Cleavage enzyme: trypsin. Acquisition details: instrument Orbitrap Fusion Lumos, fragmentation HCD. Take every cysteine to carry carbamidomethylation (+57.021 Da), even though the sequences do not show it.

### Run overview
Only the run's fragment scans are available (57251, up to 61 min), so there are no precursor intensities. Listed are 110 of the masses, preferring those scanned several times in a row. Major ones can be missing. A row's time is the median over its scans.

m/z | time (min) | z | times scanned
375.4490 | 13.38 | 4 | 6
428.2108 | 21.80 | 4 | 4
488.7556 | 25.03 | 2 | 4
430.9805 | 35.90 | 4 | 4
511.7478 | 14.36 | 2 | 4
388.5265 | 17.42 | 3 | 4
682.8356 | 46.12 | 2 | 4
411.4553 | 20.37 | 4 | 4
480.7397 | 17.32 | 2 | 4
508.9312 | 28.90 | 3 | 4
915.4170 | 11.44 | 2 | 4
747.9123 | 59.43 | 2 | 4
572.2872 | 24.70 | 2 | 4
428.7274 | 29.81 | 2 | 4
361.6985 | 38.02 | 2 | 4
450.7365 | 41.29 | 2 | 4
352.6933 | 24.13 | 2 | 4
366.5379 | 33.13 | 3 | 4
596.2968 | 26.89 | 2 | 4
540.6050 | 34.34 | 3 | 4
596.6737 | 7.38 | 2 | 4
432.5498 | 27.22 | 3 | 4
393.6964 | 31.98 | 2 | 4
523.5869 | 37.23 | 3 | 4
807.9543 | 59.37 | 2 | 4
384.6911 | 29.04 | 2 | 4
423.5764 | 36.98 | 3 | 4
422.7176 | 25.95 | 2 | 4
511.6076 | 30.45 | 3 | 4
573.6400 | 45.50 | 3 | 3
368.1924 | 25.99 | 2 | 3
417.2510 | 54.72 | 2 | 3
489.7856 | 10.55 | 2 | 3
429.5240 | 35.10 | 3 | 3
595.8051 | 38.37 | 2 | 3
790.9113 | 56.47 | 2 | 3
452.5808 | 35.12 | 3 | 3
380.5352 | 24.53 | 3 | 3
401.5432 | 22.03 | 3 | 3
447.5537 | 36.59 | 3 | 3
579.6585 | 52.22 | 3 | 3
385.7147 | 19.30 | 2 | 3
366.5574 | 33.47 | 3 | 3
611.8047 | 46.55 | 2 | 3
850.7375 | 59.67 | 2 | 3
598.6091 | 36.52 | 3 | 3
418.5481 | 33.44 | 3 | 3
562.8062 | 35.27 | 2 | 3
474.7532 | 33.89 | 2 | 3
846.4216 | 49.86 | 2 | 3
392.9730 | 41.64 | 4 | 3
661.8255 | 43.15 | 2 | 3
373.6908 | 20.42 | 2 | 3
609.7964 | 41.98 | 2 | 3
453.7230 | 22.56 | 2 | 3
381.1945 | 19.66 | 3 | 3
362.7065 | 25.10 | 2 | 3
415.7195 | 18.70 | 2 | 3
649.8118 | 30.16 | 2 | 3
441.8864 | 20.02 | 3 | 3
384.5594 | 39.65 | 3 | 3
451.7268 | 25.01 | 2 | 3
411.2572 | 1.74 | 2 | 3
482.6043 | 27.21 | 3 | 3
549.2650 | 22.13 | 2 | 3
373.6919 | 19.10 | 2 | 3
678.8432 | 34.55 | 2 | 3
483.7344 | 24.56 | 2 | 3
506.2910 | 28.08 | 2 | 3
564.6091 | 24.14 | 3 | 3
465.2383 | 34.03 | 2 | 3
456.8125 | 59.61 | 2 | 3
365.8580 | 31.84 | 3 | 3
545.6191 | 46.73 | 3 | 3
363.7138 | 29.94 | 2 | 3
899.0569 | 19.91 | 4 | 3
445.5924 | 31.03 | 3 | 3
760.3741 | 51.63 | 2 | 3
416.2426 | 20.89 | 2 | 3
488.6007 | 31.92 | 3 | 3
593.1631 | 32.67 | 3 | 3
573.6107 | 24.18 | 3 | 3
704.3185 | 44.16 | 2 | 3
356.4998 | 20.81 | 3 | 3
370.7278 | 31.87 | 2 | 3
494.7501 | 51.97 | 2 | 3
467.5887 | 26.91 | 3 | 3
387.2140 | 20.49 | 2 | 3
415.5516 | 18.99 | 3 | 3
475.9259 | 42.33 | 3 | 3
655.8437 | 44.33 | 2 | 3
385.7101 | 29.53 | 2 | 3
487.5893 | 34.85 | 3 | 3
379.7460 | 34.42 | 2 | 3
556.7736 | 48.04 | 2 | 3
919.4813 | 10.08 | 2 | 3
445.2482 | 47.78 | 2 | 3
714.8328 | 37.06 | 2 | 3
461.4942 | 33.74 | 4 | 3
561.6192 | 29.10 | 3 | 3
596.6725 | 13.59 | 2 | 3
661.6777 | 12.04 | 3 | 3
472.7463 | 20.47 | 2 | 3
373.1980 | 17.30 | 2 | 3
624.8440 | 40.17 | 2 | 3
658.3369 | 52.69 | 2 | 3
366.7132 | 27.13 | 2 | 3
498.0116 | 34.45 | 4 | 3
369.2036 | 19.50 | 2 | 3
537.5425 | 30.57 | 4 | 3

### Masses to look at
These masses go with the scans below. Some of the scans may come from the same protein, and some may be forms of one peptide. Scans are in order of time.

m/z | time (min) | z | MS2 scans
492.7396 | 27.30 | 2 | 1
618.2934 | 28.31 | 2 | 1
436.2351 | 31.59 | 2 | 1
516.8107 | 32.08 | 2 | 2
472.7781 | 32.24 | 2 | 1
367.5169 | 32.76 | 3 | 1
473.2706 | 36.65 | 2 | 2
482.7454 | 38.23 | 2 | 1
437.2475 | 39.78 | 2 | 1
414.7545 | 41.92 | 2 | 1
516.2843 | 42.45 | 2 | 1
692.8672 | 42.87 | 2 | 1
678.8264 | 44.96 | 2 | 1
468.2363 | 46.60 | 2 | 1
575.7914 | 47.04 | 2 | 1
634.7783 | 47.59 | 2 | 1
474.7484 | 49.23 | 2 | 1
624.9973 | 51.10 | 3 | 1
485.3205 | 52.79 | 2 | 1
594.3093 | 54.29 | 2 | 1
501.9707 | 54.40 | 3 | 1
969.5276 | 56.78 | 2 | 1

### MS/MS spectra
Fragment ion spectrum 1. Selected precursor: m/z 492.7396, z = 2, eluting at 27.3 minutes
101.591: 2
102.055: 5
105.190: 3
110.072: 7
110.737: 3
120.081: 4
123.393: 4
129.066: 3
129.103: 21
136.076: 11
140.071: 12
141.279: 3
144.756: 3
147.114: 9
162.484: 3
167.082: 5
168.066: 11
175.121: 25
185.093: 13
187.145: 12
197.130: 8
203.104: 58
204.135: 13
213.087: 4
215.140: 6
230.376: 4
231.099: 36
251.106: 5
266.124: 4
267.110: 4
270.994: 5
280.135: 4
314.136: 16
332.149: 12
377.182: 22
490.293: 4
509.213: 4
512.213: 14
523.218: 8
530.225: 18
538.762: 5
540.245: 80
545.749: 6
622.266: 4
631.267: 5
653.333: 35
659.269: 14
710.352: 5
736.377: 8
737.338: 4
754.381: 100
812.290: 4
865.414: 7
First choice: TETLYSDR
Est. probability: 99%
Alternative assignments: none
Peak annotations: 754.381 [y6] | 540.245 [y4] | 203.104 [a2] | 231.099 [b2] | 653.333 [y5] | 175.121 [y1] | 377.182 [y3] | 314.136 [b3-H2O] | 332.149 [b3] | 187.145 [internal TL-CO] | 136.076 [imm(Y)] | 197.130 [internal TL-H2O] | 736.377 [y6-H2O] | 523.218 [y4-NH3] | 865.414 [y7-H2O] | 215.140 [internal TL] | 102.055 [imm(E)] | 251.106 [internal YS] | 213.087 [b2-H2O]

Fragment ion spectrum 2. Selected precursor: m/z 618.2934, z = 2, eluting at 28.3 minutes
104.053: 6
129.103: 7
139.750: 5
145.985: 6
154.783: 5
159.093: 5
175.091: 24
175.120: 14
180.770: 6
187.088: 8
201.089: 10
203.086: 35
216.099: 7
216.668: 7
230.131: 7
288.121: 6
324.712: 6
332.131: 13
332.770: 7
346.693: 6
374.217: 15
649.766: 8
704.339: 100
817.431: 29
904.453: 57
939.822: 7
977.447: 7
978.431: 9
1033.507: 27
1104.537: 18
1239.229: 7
First choice: MAESLSGGEAQR
Est. probability: 99%
Alternative assignments: none
Peak annotations: 704.339 [y7] | 904.453 [y9] | 203.086 [b2] | 817.431 [y8] | 1033.507 [y10] | 175.091 [a2] | 1104.537 [y11] | 374.217 [y3] | 175.120 [y1] | 332.131 [b3] | 201.089 [internal AE] | 288.121 [internal AES] | 104.053 [imm(M)]

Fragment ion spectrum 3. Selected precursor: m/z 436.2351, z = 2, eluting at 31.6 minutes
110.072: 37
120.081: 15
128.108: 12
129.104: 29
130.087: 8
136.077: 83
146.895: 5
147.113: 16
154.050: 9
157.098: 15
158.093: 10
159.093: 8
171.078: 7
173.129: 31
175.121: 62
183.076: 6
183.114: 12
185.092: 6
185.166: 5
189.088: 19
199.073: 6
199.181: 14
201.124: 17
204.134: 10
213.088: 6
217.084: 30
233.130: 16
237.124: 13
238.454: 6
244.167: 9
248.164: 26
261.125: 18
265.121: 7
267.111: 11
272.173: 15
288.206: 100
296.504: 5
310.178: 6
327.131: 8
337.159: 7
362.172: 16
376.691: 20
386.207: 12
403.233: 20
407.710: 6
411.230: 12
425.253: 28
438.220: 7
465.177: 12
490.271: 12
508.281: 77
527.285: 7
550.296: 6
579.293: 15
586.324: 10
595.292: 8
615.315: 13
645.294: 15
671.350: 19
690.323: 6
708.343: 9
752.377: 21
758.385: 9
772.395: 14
First choice: VTYPYTK
Est. probability: 99%
Alternative assignments: none
Peak annotations: 136.077 [imm(Y)] | 508.281 [y4] | 173.129 [a2] | 129.104 [y1-H2O] | 248.164 [y2] | 671.350 [y5] | 201.124 [b2] | 147.113 [y1] | 362.172 [internal TYP] | 772.395 [y6] | 490.271 [y4-H2O] | 411.230 [y3] | 183.114 [b2-H2O] | 130.087 [y1-NH3]

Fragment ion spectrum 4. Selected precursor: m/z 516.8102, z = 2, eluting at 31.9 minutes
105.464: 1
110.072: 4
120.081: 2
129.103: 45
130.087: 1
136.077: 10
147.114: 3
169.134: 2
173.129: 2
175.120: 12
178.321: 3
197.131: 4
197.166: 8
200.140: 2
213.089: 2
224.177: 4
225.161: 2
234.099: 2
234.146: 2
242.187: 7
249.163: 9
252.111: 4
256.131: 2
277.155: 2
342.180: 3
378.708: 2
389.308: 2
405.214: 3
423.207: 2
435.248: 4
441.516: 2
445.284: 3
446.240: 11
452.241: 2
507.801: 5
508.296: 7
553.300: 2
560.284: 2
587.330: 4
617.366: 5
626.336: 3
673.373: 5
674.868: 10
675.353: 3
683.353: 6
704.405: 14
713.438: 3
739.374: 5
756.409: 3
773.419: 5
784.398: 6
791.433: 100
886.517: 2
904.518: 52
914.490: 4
First choice: KLSSVLTER
Est. probability: 99%
Alternative assignments: none
Peak annotations: 791.433 [y7] | 904.518 [y8] | 704.405 [y6] | 175.120 [y1] | 249.163 [b5-H2O²⁺] | 242.187 [b2] | 508.296 [precursor-NH3²⁺] | 507.801 [precursor-H2O²⁺] | 617.366 [y5] | 773.419 [y7-H2O] | 224.177 [b2-H2O] | 405.214 [y3] | 886.517 [y8-H2O] | 225.161 [b2-NH3]

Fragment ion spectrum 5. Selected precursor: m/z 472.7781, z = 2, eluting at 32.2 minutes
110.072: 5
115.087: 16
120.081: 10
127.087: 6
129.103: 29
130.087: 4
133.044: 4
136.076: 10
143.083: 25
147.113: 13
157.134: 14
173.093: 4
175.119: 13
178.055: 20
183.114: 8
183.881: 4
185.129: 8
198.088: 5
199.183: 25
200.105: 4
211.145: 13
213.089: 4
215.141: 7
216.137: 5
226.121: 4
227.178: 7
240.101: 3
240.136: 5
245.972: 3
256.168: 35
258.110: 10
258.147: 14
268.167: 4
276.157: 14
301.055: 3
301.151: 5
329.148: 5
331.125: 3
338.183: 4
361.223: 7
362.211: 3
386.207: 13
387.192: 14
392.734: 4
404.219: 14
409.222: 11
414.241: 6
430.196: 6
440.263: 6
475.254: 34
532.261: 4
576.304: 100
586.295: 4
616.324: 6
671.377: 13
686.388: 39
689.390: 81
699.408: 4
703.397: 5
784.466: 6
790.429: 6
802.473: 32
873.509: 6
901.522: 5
First choice: AALLTAQEK
Est. probability: 99%
Alternative assignments: none
Peak annotations: 576.304 [y5] | 689.390 [y6] | 256.168 [b3] | 475.254 [y4] | 802.473 [y7] | 129.103 [y1-H2O] | 199.183 [internal LL-CO] | 143.083 [b2] | 115.087 [a2] | 258.147 [y2-H2O] | 404.219 [y3] | 387.192 [y3-NH3] | 276.157 [y2] | 157.134 [internal AL-CO] | 386.207 [y3-H2O] | 671.377 [y6-H2O] | 147.113 [y1] | 258.110 [internal QE] | 185.129 [internal AL] | 227.178 [internal LL] | 215.141 [internal LT] | 784.466 [y7-H2O] | 430.196 [internal TAQE] | 873.509 [y8] | 414.241 [internal LTAQ] | 301.151 [internal TAQ] | 329.148 [internal AQE] | 130.087 [y1-NH3] | 200.105 [internal AQ] | 392.734 [y7-H2O²⁺] | 173.093 [internal TA] | 240.101 [internal QE-H2O]

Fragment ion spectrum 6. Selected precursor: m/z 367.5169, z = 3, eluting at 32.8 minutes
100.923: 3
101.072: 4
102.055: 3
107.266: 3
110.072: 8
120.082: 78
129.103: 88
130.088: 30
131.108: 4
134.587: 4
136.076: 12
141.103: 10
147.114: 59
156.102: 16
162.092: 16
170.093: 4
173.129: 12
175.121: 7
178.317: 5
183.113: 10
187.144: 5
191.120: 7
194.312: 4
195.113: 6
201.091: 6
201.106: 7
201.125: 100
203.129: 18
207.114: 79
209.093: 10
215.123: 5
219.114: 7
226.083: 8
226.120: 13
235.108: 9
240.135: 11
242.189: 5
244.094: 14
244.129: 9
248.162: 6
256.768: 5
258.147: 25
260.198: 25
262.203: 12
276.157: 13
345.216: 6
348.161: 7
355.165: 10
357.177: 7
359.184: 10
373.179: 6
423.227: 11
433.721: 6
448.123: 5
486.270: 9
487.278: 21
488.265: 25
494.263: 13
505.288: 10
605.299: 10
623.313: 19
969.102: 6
First choice: SFDKEAFEK
Est. probability: 99%
Alternative assignments: none
Peak annotations: 129.103 [y1-H2O] | 207.114 [a2] | 120.082 [imm(F)] | 147.114 [y1] | 130.088 [y1-NH3] | 258.147 [y2-H2O] | 623.313 [y5] | 494.263 [y4] | 276.157 [y2] | 423.227 [y3] | 605.299 [y5-H2O] | 235.108 [b2] | 348.161 [internal EAF] | 433.721 [y7²⁺] | 102.055 [imm(E)]

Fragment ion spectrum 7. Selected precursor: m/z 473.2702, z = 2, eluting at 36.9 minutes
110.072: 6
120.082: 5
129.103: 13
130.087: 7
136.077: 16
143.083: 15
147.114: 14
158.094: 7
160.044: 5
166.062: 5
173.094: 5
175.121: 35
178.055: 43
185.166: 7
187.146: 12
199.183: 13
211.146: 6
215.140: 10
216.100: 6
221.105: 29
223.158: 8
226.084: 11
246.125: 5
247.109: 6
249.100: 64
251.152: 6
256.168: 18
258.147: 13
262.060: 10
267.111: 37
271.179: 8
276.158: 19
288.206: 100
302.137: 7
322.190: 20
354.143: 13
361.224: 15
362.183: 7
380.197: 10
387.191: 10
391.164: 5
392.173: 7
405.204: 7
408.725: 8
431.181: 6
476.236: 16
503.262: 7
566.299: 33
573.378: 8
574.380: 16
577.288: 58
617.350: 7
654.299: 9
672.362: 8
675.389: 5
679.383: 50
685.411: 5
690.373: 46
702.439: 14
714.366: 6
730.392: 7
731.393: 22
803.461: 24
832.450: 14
Relative to scan 5, the neutral mass is about 0.98 Da heavier. Recurring here: that scan's b2, b3, y1 and y2. Moved by the same mass: that scan's y3 to 405.204, y4 to 476.236, y5 to 577.288, y6 to 690.373, y7 to 803.461.
First choice: AALLTAQ(+0.98)EK
Est. probability: 99%
Alternative assignments: none
Peak annotations: 577.288 [y5] | 690.373 [y6] | 803.461 [y7] | 276.158 [y2] | 256.168 [b3] | 476.236 [y4] | 143.083 [b2] | 147.114 [y1] | 129.103 [y1-H2O] | 258.147 [y2-H2O] | 387.191 [y3-H2O] | 672.362 [y6-H2O] | 130.087 [y1-NH3] | 405.204 [y3] | 302.137 [internal TAQ(+0.98)] | 431.181 [internal TAQ(+0.98)E]

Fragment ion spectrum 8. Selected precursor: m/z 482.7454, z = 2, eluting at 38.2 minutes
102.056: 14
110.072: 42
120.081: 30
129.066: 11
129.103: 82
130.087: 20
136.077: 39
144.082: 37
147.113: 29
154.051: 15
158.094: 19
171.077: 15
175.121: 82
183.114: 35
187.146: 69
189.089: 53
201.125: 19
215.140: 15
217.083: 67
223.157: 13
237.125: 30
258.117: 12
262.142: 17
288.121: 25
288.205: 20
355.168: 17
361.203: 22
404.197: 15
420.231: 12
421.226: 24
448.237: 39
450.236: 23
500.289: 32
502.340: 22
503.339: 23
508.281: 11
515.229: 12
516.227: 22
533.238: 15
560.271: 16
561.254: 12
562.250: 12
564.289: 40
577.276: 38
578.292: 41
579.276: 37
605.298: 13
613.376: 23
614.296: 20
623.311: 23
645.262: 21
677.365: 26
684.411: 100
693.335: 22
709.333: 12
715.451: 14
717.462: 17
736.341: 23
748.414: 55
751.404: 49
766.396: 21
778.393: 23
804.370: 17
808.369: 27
First choice: SEALEM(+15.99)IR
Est. probability: 99%
Alternative assignments: none
Peak annotations: 684.411 [y6-CH4SO] | 175.121 [y1] | 217.083 [b2] | 748.414 [y6] | 189.089 [a2] | 564.289 [y4] | 500.289 [y4-CH4SO] | 677.365 [y5] | 288.121 [b3] | 613.376 [y5-CH4SO] | 288.205 [y2] | 158.094 [y1-NH3] | 102.056 [imm(E)]

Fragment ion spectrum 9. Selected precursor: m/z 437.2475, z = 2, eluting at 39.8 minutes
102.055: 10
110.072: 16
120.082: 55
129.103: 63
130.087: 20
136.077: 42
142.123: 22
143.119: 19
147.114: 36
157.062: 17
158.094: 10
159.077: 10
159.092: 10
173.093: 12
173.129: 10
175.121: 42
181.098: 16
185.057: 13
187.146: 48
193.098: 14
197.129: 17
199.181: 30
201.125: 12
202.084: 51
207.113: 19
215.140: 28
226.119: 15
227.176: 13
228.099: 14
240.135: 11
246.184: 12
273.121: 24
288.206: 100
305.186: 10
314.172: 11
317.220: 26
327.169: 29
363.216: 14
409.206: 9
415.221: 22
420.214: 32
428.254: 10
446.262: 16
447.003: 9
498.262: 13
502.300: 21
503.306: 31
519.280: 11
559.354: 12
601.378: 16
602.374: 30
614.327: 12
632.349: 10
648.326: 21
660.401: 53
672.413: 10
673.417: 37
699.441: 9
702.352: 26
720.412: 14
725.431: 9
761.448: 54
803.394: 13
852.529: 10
First choice: SNAVVDLR
Est. probability: 95%
Alternative assignments: none
Peak annotations: 288.206 [y2] | 202.084 [b2] | 175.121 [y1] | 273.121 [b3] | 502.300 [y4] | 601.378 [y5] | 185.057 [b2-NH3] | 314.172 [internal VVD] | 672.413 [y6] | 158.094 [y1-NH3]

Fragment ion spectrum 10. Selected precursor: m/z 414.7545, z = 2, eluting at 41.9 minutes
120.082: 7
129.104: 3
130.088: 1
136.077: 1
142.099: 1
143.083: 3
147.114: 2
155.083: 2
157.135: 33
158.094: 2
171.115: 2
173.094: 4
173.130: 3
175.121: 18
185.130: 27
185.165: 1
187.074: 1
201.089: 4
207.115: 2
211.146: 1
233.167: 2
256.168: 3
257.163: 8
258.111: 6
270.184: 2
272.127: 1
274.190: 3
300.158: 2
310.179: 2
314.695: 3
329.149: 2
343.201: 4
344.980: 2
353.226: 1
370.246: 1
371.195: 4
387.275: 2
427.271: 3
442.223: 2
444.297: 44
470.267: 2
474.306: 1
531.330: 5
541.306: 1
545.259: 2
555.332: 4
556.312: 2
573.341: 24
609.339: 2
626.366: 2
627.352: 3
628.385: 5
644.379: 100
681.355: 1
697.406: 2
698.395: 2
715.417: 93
First choice: IAAEGLVR
Est. probability: 99%
Alternative assignments: none
Peak annotations: 644.379 [y6] | 715.417 [y7] | 444.297 [y4] | 157.135 [a2] | 185.130 [b2] | 573.341 [y5] | 175.121 [y1] | 257.163 [y2-NH3] | 258.111 [internal AEG] | 371.195 [internal AEGL] | 555.332 [y5-H2O] | 201.089 [internal AE] | 173.094 [internal AE-CO] | 427.271 [y4-NH3] | 143.083 [internal AA] | 256.168 [b3] | 274.190 [y2] | 627.352 [y6-NH3] | 158.094 [y1-NH3] | 300.158 [internal EGL] | 697.406 [y7-H2O] | 387.275 [y3] | 329.149 [internal AAEG] | 626.366 [y6-H2O] | 171.115 [internal GL] | 698.395 [y7-NH3] | 556.312 [y5-NH3] | 270.184 [internal GLV] | 370.246 [y3-NH3] | 187.074 [internal EG] | 272.127 [internal AAE]

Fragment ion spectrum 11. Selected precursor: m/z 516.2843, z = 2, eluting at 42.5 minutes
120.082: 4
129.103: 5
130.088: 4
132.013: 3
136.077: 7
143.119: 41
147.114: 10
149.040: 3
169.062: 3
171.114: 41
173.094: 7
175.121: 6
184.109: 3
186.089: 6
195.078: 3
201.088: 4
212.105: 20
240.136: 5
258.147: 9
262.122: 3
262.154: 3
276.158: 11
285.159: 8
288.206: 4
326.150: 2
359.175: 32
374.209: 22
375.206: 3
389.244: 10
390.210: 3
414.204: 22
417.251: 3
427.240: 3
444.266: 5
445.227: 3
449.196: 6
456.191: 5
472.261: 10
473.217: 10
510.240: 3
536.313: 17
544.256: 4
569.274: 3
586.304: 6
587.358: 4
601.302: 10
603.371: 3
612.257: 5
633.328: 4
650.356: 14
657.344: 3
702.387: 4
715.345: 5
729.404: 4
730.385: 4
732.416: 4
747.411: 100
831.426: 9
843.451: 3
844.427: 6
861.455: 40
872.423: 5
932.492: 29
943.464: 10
First choice: VANPNFIEK
Est. probability: 99%
Alternative assignments: none
Peak annotations: 747.411 [y6] | 171.114 [b2] | 143.119 [a2] | 861.455 [y7] | 359.175 [internal PNF] | 932.492 [y8] | 374.209 [y6²⁺] | 212.105 [internal NP] | 536.313 [y4] | 650.356 [y5] | 276.158 [y2] | 472.261 [internal PNFI] | 473.217 [internal NPNF] | 389.244 [y3] | 601.302 [internal PNFIE] | 147.114 [y1] | 258.147 [y2-H2O] | 285.159 [b3] | 844.427 [y7-NH3] | 186.089 [internal AN] | 129.103 [y1-H2O] | 730.385 [y6-NH3] | 729.404 [y6-H2O] | 130.088 [y1-NH3] | 120.082 [imm(F)] | 633.328 [y5-NH3] | 184.109 [internal NP-CO] | 843.451 [y7-H2O] | 262.122 [internal NF] | 375.206 [internal NFI] | 326.150 [internal NPN]

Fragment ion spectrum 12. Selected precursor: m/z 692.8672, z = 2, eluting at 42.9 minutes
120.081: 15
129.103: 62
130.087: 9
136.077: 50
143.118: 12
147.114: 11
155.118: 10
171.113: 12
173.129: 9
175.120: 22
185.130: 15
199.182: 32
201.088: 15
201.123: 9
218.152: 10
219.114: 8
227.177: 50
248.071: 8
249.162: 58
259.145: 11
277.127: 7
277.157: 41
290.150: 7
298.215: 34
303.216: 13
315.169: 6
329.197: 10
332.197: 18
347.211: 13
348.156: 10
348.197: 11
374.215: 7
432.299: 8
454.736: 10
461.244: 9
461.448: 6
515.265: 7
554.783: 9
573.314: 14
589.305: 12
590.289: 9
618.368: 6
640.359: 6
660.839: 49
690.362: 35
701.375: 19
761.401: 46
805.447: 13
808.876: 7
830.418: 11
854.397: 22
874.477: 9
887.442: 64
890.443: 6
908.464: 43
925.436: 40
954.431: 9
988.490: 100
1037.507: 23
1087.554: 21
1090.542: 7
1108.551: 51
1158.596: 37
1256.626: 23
First choice: KFAIAYTEENAK
Est. probability: 99%
Alternative assignments: none
Peak annotations: 129.103 [y1-H2O] | 136.077 [imm(Y)] | 925.436 [y8] | 1256.626 [y11] | 854.397 [y7] | 332.197 [y3] | 120.081 [imm(F)] | 347.211 [b3] | 147.114 [y1] | 259.145 [b2-NH3] | 329.197 [b3-H2O] | 218.152 [y2] | 461.244 [y4] | 590.289 [y5] | 130.087 [y1-NH3] | 201.123 [y2-NH3] | 315.169 [y3-NH3]

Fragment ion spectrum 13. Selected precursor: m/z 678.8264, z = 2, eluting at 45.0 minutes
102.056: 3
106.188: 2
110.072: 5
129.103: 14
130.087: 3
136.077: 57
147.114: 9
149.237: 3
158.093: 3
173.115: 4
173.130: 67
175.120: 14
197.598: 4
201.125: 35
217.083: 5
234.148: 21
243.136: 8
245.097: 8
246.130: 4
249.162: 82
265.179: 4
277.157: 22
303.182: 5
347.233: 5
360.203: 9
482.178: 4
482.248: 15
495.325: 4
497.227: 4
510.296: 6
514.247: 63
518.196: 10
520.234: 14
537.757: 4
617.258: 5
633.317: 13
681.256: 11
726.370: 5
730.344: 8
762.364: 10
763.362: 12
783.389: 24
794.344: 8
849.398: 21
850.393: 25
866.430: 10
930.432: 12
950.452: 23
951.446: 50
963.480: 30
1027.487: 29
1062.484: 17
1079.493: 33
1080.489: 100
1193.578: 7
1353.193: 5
First choice: SLEPM(+15.99)GSEYISK
Est. probability: 99%
Alternative assignments: none
Peak annotations: 173.130 [a2] | 514.247 [y9²⁺] | 136.077 [imm(Y)] | 201.125 [b2] | 1027.487 [y9] | 783.389 [y7] | 234.148 [y2] | 482.248 [y9-CH4SO²⁺] | 129.103 [y1-H2O] | 930.432 [y8] | 681.256 [internal PM(+15.99)GSEY] | 866.430 [y8-CH4SO] | 518.196 [internal PM(+15.99)GSE] | 147.114 [y1] | 510.296 [y4] | 347.233 [y3] | 726.370 [y6] | 102.056 [imm(E)] | 130.087 [y1-NH3]

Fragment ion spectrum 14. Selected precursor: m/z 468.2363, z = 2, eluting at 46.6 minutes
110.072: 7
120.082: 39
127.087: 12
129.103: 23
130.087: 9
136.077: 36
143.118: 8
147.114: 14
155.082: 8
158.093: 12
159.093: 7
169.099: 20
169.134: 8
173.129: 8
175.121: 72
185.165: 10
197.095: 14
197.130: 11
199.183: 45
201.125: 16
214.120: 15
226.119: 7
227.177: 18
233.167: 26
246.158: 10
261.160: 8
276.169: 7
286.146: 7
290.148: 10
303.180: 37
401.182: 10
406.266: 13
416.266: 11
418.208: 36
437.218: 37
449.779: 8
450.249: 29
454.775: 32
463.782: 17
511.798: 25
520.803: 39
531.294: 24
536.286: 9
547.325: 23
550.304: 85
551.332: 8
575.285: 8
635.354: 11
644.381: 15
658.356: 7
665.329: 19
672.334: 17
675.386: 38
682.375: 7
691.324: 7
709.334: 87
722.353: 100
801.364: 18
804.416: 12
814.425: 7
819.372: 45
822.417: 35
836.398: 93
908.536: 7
First choice: VNGDLFDR
Est. probability: 99%
Alternative assignments: none
Peak annotations: 722.353 [y6] | 836.398 [y7] | 550.304 [y4] | 175.121 [y1] | 819.372 [y7-NH3] | 120.082 [imm(F)] | 437.218 [y3] | 665.329 [y5] | 214.120 [b2] | 197.095 [b2-NH3] | 158.093 [y1-NH3] | 290.148 [y2]
Looks chimeric with: GIHVEVPPAEAER [z=3] - 536.286 [b5] | 575.285 [y5] | 635.354 [b6] | 672.334 [y6]

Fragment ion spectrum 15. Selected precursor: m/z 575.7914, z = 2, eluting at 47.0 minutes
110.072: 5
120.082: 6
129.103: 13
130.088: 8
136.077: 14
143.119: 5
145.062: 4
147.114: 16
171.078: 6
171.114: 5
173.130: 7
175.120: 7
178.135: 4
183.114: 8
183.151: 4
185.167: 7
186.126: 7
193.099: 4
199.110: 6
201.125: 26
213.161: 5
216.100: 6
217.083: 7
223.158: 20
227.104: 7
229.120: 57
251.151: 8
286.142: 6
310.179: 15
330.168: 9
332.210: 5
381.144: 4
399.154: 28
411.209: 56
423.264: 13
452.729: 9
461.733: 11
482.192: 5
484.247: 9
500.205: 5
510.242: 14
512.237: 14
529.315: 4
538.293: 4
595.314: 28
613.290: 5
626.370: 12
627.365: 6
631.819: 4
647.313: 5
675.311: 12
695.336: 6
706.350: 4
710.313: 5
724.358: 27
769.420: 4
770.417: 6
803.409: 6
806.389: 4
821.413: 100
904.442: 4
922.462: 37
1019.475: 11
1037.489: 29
First choice: IDTPEGDIYK
Est. probability: 99%
Alternative assignments: none
Peak annotations: 821.413 [y7] | 229.120 [b2] | 411.209 [y7²⁺] | 922.462 [y8] | 1037.489 [y9] | 399.154 [internal PEGD] | 595.314 [y5] | 724.358 [y6] | 201.125 [a2] | 147.114 [y1] | 310.179 [y2] | 136.077 [imm(Y)] | 512.237 [internal PEGDI] | 510.242 [y9-H2O²⁺] | 423.264 [y3] | 129.103 [y1-H2O] | 461.733 [y8²⁺] | 1019.475 [y9-H2O] | 452.729 [y8-H2O²⁺] | 330.168 [b3] | 130.088 [y1-NH3] | 217.083 [internal DT] | 227.104 [internal PE] | 803.409 [y7-H2O] | 199.110 [internal TP] | 286.142 [internal GDI] | 710.313 [b7-H2O] | 171.114 [internal TP-CO] | 613.290 [b6] | 538.293 [y4] | 706.350 [y6-H2O] | 904.442 [y8-H2O]

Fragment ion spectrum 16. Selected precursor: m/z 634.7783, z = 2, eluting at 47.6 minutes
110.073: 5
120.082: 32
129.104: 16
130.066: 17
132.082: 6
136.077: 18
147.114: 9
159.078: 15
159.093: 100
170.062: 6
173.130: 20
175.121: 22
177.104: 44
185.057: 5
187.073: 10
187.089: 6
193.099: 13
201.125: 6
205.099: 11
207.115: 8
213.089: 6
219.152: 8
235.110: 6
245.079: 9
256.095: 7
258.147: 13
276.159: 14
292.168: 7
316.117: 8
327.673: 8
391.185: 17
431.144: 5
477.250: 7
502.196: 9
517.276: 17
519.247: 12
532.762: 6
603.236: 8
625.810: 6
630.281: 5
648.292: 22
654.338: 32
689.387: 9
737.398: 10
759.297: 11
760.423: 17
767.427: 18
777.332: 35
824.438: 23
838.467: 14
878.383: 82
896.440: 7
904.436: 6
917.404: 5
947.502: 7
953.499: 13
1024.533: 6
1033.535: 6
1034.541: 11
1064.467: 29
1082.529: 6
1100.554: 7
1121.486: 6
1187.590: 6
First choice: GFWTEEQDQ(+0.98)K
Est. probability: 99%
Alternative assignments: none
Peak annotations: 159.093 [imm(W)] | 878.383 [b7] | 177.104 [a2] | 777.332 [y6] | 120.082 [imm(F)] | 1064.467 [y8] | 648.292 [y5] | 391.185 [y3] | 129.104 [y1-H2O] | 276.159 [y2] | 258.147 [y2-H2O] | 519.247 [y4] | 205.099 [b2] | 147.114 [y1] | 245.079 [internal DQ(+0.98)] | 187.089 [b2-H2O] | 630.281 [y5-H2O]

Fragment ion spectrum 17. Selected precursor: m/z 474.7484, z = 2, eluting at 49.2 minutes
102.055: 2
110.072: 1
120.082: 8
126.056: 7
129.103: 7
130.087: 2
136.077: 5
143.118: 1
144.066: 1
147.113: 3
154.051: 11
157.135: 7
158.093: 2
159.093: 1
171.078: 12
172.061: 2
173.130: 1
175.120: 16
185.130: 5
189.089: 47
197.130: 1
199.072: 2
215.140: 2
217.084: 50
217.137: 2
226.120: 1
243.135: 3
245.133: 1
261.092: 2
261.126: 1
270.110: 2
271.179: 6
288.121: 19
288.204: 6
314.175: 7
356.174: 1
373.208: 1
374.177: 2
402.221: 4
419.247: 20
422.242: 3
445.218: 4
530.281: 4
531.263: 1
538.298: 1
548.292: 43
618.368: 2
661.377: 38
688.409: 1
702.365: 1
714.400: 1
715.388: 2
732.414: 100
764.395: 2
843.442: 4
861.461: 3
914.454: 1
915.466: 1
Compared with scan 8, this peptide measures about 15.99 Da lighter. The peaks in common include scan 8's b2, b3, y1 and y2. Shifted by that mass: that scan's y4 to 548.292, y5 to 661.377, y6 to 732.414.
First choice: SEALEMIR
Est. probability: 99%
Alternative assignments: none
Peak annotations: 732.414 [y6] | 217.084 [b2] | 189.089 [a2] | 548.292 [y4] | 661.377 [y5] | 419.247 [y3] | 288.121 [b3] | 175.120 [y1] | 157.135 [internal AL-CO] | 314.175 [internal EAL] | 271.179 [y2-NH3] | 288.204 [y2] | 185.130 [internal AL] | 530.281 [y4-H2O] | 843.442 [y7-H2O] | 445.218 [internal ALEM] | 402.221 [y3-NH3] | 243.135 [internal LE] | 861.461 [y7] | 270.110 [b3-H2O] | 374.177 [internal LEM] | 715.388 [y6-NH3] | 158.093 [y1-NH3] | 215.140 [internal LE-CO] | 199.072 [b2-H2O] | 261.092 [internal EM] | 102.055 [imm(E)] | 217.137 [internal MI-CO] | 245.133 [internal MI] | 531.263 [y4-NH3] | 714.400 [y6-H2O]

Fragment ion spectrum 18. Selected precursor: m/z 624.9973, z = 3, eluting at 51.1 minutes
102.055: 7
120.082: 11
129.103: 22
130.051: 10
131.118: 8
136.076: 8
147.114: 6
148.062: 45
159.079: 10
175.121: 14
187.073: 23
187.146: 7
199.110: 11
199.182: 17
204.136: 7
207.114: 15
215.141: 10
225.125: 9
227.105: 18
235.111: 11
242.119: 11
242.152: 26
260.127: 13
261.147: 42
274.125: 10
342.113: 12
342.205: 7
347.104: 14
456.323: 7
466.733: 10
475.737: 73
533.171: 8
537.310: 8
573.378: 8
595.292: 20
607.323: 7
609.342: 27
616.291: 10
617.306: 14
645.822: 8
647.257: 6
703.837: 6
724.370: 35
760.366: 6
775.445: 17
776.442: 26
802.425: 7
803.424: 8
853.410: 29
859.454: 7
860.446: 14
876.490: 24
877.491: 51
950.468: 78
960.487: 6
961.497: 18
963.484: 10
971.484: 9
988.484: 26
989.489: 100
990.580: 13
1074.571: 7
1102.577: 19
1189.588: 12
First choice: IQLIDTPESSDINKDGK
Est. probability: 90%
Alternative assignments: none
Peak annotations: 242.152 [b2] | 129.103 [y1-H2O] | 595.292 [y11²⁺] | 1189.588 [y11] | 963.484 [y9] | 225.125 [b2-NH3] | 645.822 [y12²⁺] | 204.136 [y2] | 102.055 [imm(E)] | 147.114 [y1]

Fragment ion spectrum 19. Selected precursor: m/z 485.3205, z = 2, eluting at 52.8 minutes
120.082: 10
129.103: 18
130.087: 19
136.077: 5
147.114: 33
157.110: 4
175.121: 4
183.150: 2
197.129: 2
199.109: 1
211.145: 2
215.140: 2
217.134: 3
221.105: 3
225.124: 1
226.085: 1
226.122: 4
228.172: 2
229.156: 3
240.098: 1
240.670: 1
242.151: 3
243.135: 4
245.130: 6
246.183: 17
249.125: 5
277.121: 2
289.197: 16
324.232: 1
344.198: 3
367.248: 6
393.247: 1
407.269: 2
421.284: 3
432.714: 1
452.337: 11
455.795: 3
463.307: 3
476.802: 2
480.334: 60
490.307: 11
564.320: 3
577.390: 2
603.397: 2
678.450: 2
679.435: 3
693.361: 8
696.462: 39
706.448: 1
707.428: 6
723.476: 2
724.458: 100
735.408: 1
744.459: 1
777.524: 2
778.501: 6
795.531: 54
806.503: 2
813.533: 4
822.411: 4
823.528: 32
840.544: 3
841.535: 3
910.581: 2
First choice: RPIIPFVK
Est. probability: 99%
Alternative assignments: none
Peak annotations: 724.458 [b6] | 480.334 [b4] | 795.531 [a7] | 696.462 [a6] | 147.114 [y1] | 823.528 [b7] | 130.087 [y1-NH3] | 129.103 [y1-H2O] | 246.183 [y2] | 289.197 [b5²⁺] | 490.307 [y4] | 452.337 [a4] | 120.082 [imm(F)] | 245.130 [internal PF] | 707.428 [b6-NH3] | 367.248 [b3] | 813.533 [y7] | 344.198 [internal PFV] | 463.307 [b4-NH3] | 217.134 [internal PF-CO] | 229.156 [y2-NH3] | 421.284 [internal PIIP] | 228.172 [y2-H2O] | 211.145 [internal PI] | 577.390 [b5] | 183.150 [internal PI-CO] | 476.802 [precursor-NH3²⁺] | 603.397 [y5] | 806.503 [b7-NH3] | 407.269 [y7²⁺] | 240.670 [b4²⁺] | 706.448 [b6-H2O] | 324.232 [internal PII]

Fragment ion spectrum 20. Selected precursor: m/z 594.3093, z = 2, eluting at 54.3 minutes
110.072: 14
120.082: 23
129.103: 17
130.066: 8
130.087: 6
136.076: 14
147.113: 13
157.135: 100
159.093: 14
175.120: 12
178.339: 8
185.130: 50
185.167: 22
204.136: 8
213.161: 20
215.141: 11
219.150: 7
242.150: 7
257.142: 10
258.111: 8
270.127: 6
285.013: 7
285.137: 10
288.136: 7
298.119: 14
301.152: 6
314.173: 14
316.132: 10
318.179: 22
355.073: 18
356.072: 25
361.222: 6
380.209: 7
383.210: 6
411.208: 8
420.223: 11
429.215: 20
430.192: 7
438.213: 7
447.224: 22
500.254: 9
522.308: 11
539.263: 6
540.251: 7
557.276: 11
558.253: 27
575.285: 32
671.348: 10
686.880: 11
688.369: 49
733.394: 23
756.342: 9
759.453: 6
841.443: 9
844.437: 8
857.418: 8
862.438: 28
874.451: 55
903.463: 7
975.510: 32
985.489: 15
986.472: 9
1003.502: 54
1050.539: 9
First choice: AIEWLQENGK
Est. probability: 99%
Alternative assignments: none
Peak annotations: 157.135 [a2] | 874.451 [y7] | 1003.502 [y8] | 185.130 [b2] | 688.369 [y6] | 575.285 [y5] | 558.253 [y5-NH3] | 318.179 [y3] | 447.224 [y4] | 429.215 [y4-H2O] | 129.103 [y1-H2O] | 985.489 [y8-H2O] | 314.173 [b3] | 159.093 [imm(W)] | 298.119 [internal EW-H2O] | 147.113 [y1] | 557.276 [y5-H2O] | 671.348 [y6-NH3] | 316.132 [internal EW] | 500.254 [b4] | 986.472 [y8-NH3] | 857.418 [y7-NH3] | 258.111 [internal QE] | 204.136 [y2] | 242.150 [internal LQ] | 288.136 [internal EW-CO] | 430.192 [y4-NH3] | 130.087 [y1-NH3] | 301.152 [y3-NH3]

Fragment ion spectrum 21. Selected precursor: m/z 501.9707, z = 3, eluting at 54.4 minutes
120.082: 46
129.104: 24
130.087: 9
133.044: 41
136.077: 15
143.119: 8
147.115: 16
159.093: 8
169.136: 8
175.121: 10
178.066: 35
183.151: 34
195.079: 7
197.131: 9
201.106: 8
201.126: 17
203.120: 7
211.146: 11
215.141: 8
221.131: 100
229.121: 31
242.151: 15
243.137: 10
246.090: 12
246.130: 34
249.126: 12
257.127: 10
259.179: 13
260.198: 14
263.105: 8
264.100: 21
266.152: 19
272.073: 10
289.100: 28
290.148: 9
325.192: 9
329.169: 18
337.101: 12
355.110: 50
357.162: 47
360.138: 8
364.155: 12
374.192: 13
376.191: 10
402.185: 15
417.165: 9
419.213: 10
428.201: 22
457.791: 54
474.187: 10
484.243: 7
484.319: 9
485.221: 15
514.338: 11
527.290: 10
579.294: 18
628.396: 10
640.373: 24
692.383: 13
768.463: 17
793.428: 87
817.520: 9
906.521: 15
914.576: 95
First choice: TFDLIPSKDVLKK
Est. probability: 99%
Alternative assignments: none
Peak annotations: 221.131 [a2] | 914.576 [y8] | 457.791 [y8²⁺] | 120.082 [imm(F)] | 640.373 [internal PSKDVL] | 129.104 [y1-H2O] | 147.115 [y1] | 364.155 [b3] | 249.126 [b2] | 514.338 [y9²⁺] | 628.396 [y11²⁺] | 376.191 [internal FDL] | 527.290 [internal PSKDV] | 817.520 [y7] | 130.087 [y1-NH3]

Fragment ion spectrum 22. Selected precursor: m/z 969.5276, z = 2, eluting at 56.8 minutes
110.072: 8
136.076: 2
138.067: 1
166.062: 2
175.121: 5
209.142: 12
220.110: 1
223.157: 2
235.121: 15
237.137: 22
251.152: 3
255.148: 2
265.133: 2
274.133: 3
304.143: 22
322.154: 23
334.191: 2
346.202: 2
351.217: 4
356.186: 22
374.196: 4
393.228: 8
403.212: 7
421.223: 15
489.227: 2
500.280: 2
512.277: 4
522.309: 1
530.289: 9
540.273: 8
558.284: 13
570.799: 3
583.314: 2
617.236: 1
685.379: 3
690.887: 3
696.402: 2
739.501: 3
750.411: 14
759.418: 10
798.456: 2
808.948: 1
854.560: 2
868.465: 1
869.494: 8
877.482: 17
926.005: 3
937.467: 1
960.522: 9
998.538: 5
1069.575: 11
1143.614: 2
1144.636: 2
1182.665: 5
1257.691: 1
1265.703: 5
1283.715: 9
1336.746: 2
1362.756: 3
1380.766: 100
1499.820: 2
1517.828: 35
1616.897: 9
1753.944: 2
First choice: SPHVHPTLAEALYYAIR
Est. probability: 99%
Alternative assignments: none
Peak annotations: 1380.766 [y12] | 1517.828 [y13] | 322.154 [b3] | 304.143 [b3-H2O] | 237.137 [internal HV] | 877.482 [y15²⁺] | 235.121 [internal PH] | 421.223 [b4] | 750.411 [y13-H2O²⁺] | 558.284 [b5] | 209.142 [internal HV-CO] | 1069.575 [y9] | 759.418 [y13²⁺] | 960.522 [precursor-H2O²⁺] | 530.289 [a5] | 1283.715 [y11] | 1616.897 [y14] | 869.494 [y7] | 540.273 [b5-H2O] | 110.072 [imm(H)] | 393.228 [a4] | 403.212 [b4-H2O] | 1182.665 [y10] | 1265.703 [y11-H2O] | 998.538 [y8] | 175.121 [y1] | 374.196 [internal HVH] | 512.277 [internal PTLAE] | 1362.756 [y12-H2O] | 690.887 [y12²⁺] | 926.005 [y16²⁺] | 685.379 [y5] | 570.799 [b11²⁺] | 334.191 [internal PHV] | 798.456 [y6] | 1499.820 [y13-H2O] | 583.314 [internal PTLAEA] | 1753.944 [y15] | 136.076 [imm(Y)] | 522.309 [y4] | 808.948 [y14²⁺]

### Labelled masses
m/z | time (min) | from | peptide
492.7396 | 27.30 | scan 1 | TETLYSDR
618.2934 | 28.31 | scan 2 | MAESLSGGEAQR
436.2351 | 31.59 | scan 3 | VTYPYTK
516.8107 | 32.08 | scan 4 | KLSSVLTER
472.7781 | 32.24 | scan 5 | AALLTAQEK
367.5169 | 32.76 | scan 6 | SFDKEAFEK
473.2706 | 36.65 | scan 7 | AALLTAQ(+0.98)EK
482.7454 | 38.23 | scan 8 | SEALEM(+15.99)IR
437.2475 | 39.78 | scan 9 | SNAVVDLR
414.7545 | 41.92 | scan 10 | IAAEGLVR
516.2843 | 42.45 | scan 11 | VANPNFIEK
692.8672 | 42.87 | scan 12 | KFAIAYTEENAK
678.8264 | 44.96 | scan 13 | SLEPM(+15.99)GSEYISK
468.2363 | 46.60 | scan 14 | VNGDLFDR
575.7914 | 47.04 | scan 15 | IDTPEGDIYK
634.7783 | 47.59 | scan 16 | GFWTEEQDQ(+0.98)K
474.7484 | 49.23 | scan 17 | SEALEMIR
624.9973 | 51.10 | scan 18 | IQLIDTPESSDINKDGK
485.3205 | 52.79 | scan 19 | RPIIPFVK
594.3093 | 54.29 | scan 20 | AIEWLQENGK
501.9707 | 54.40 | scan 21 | TFDLIPSKDVLKK
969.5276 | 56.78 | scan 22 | SPHVHPTLAEALYYAIR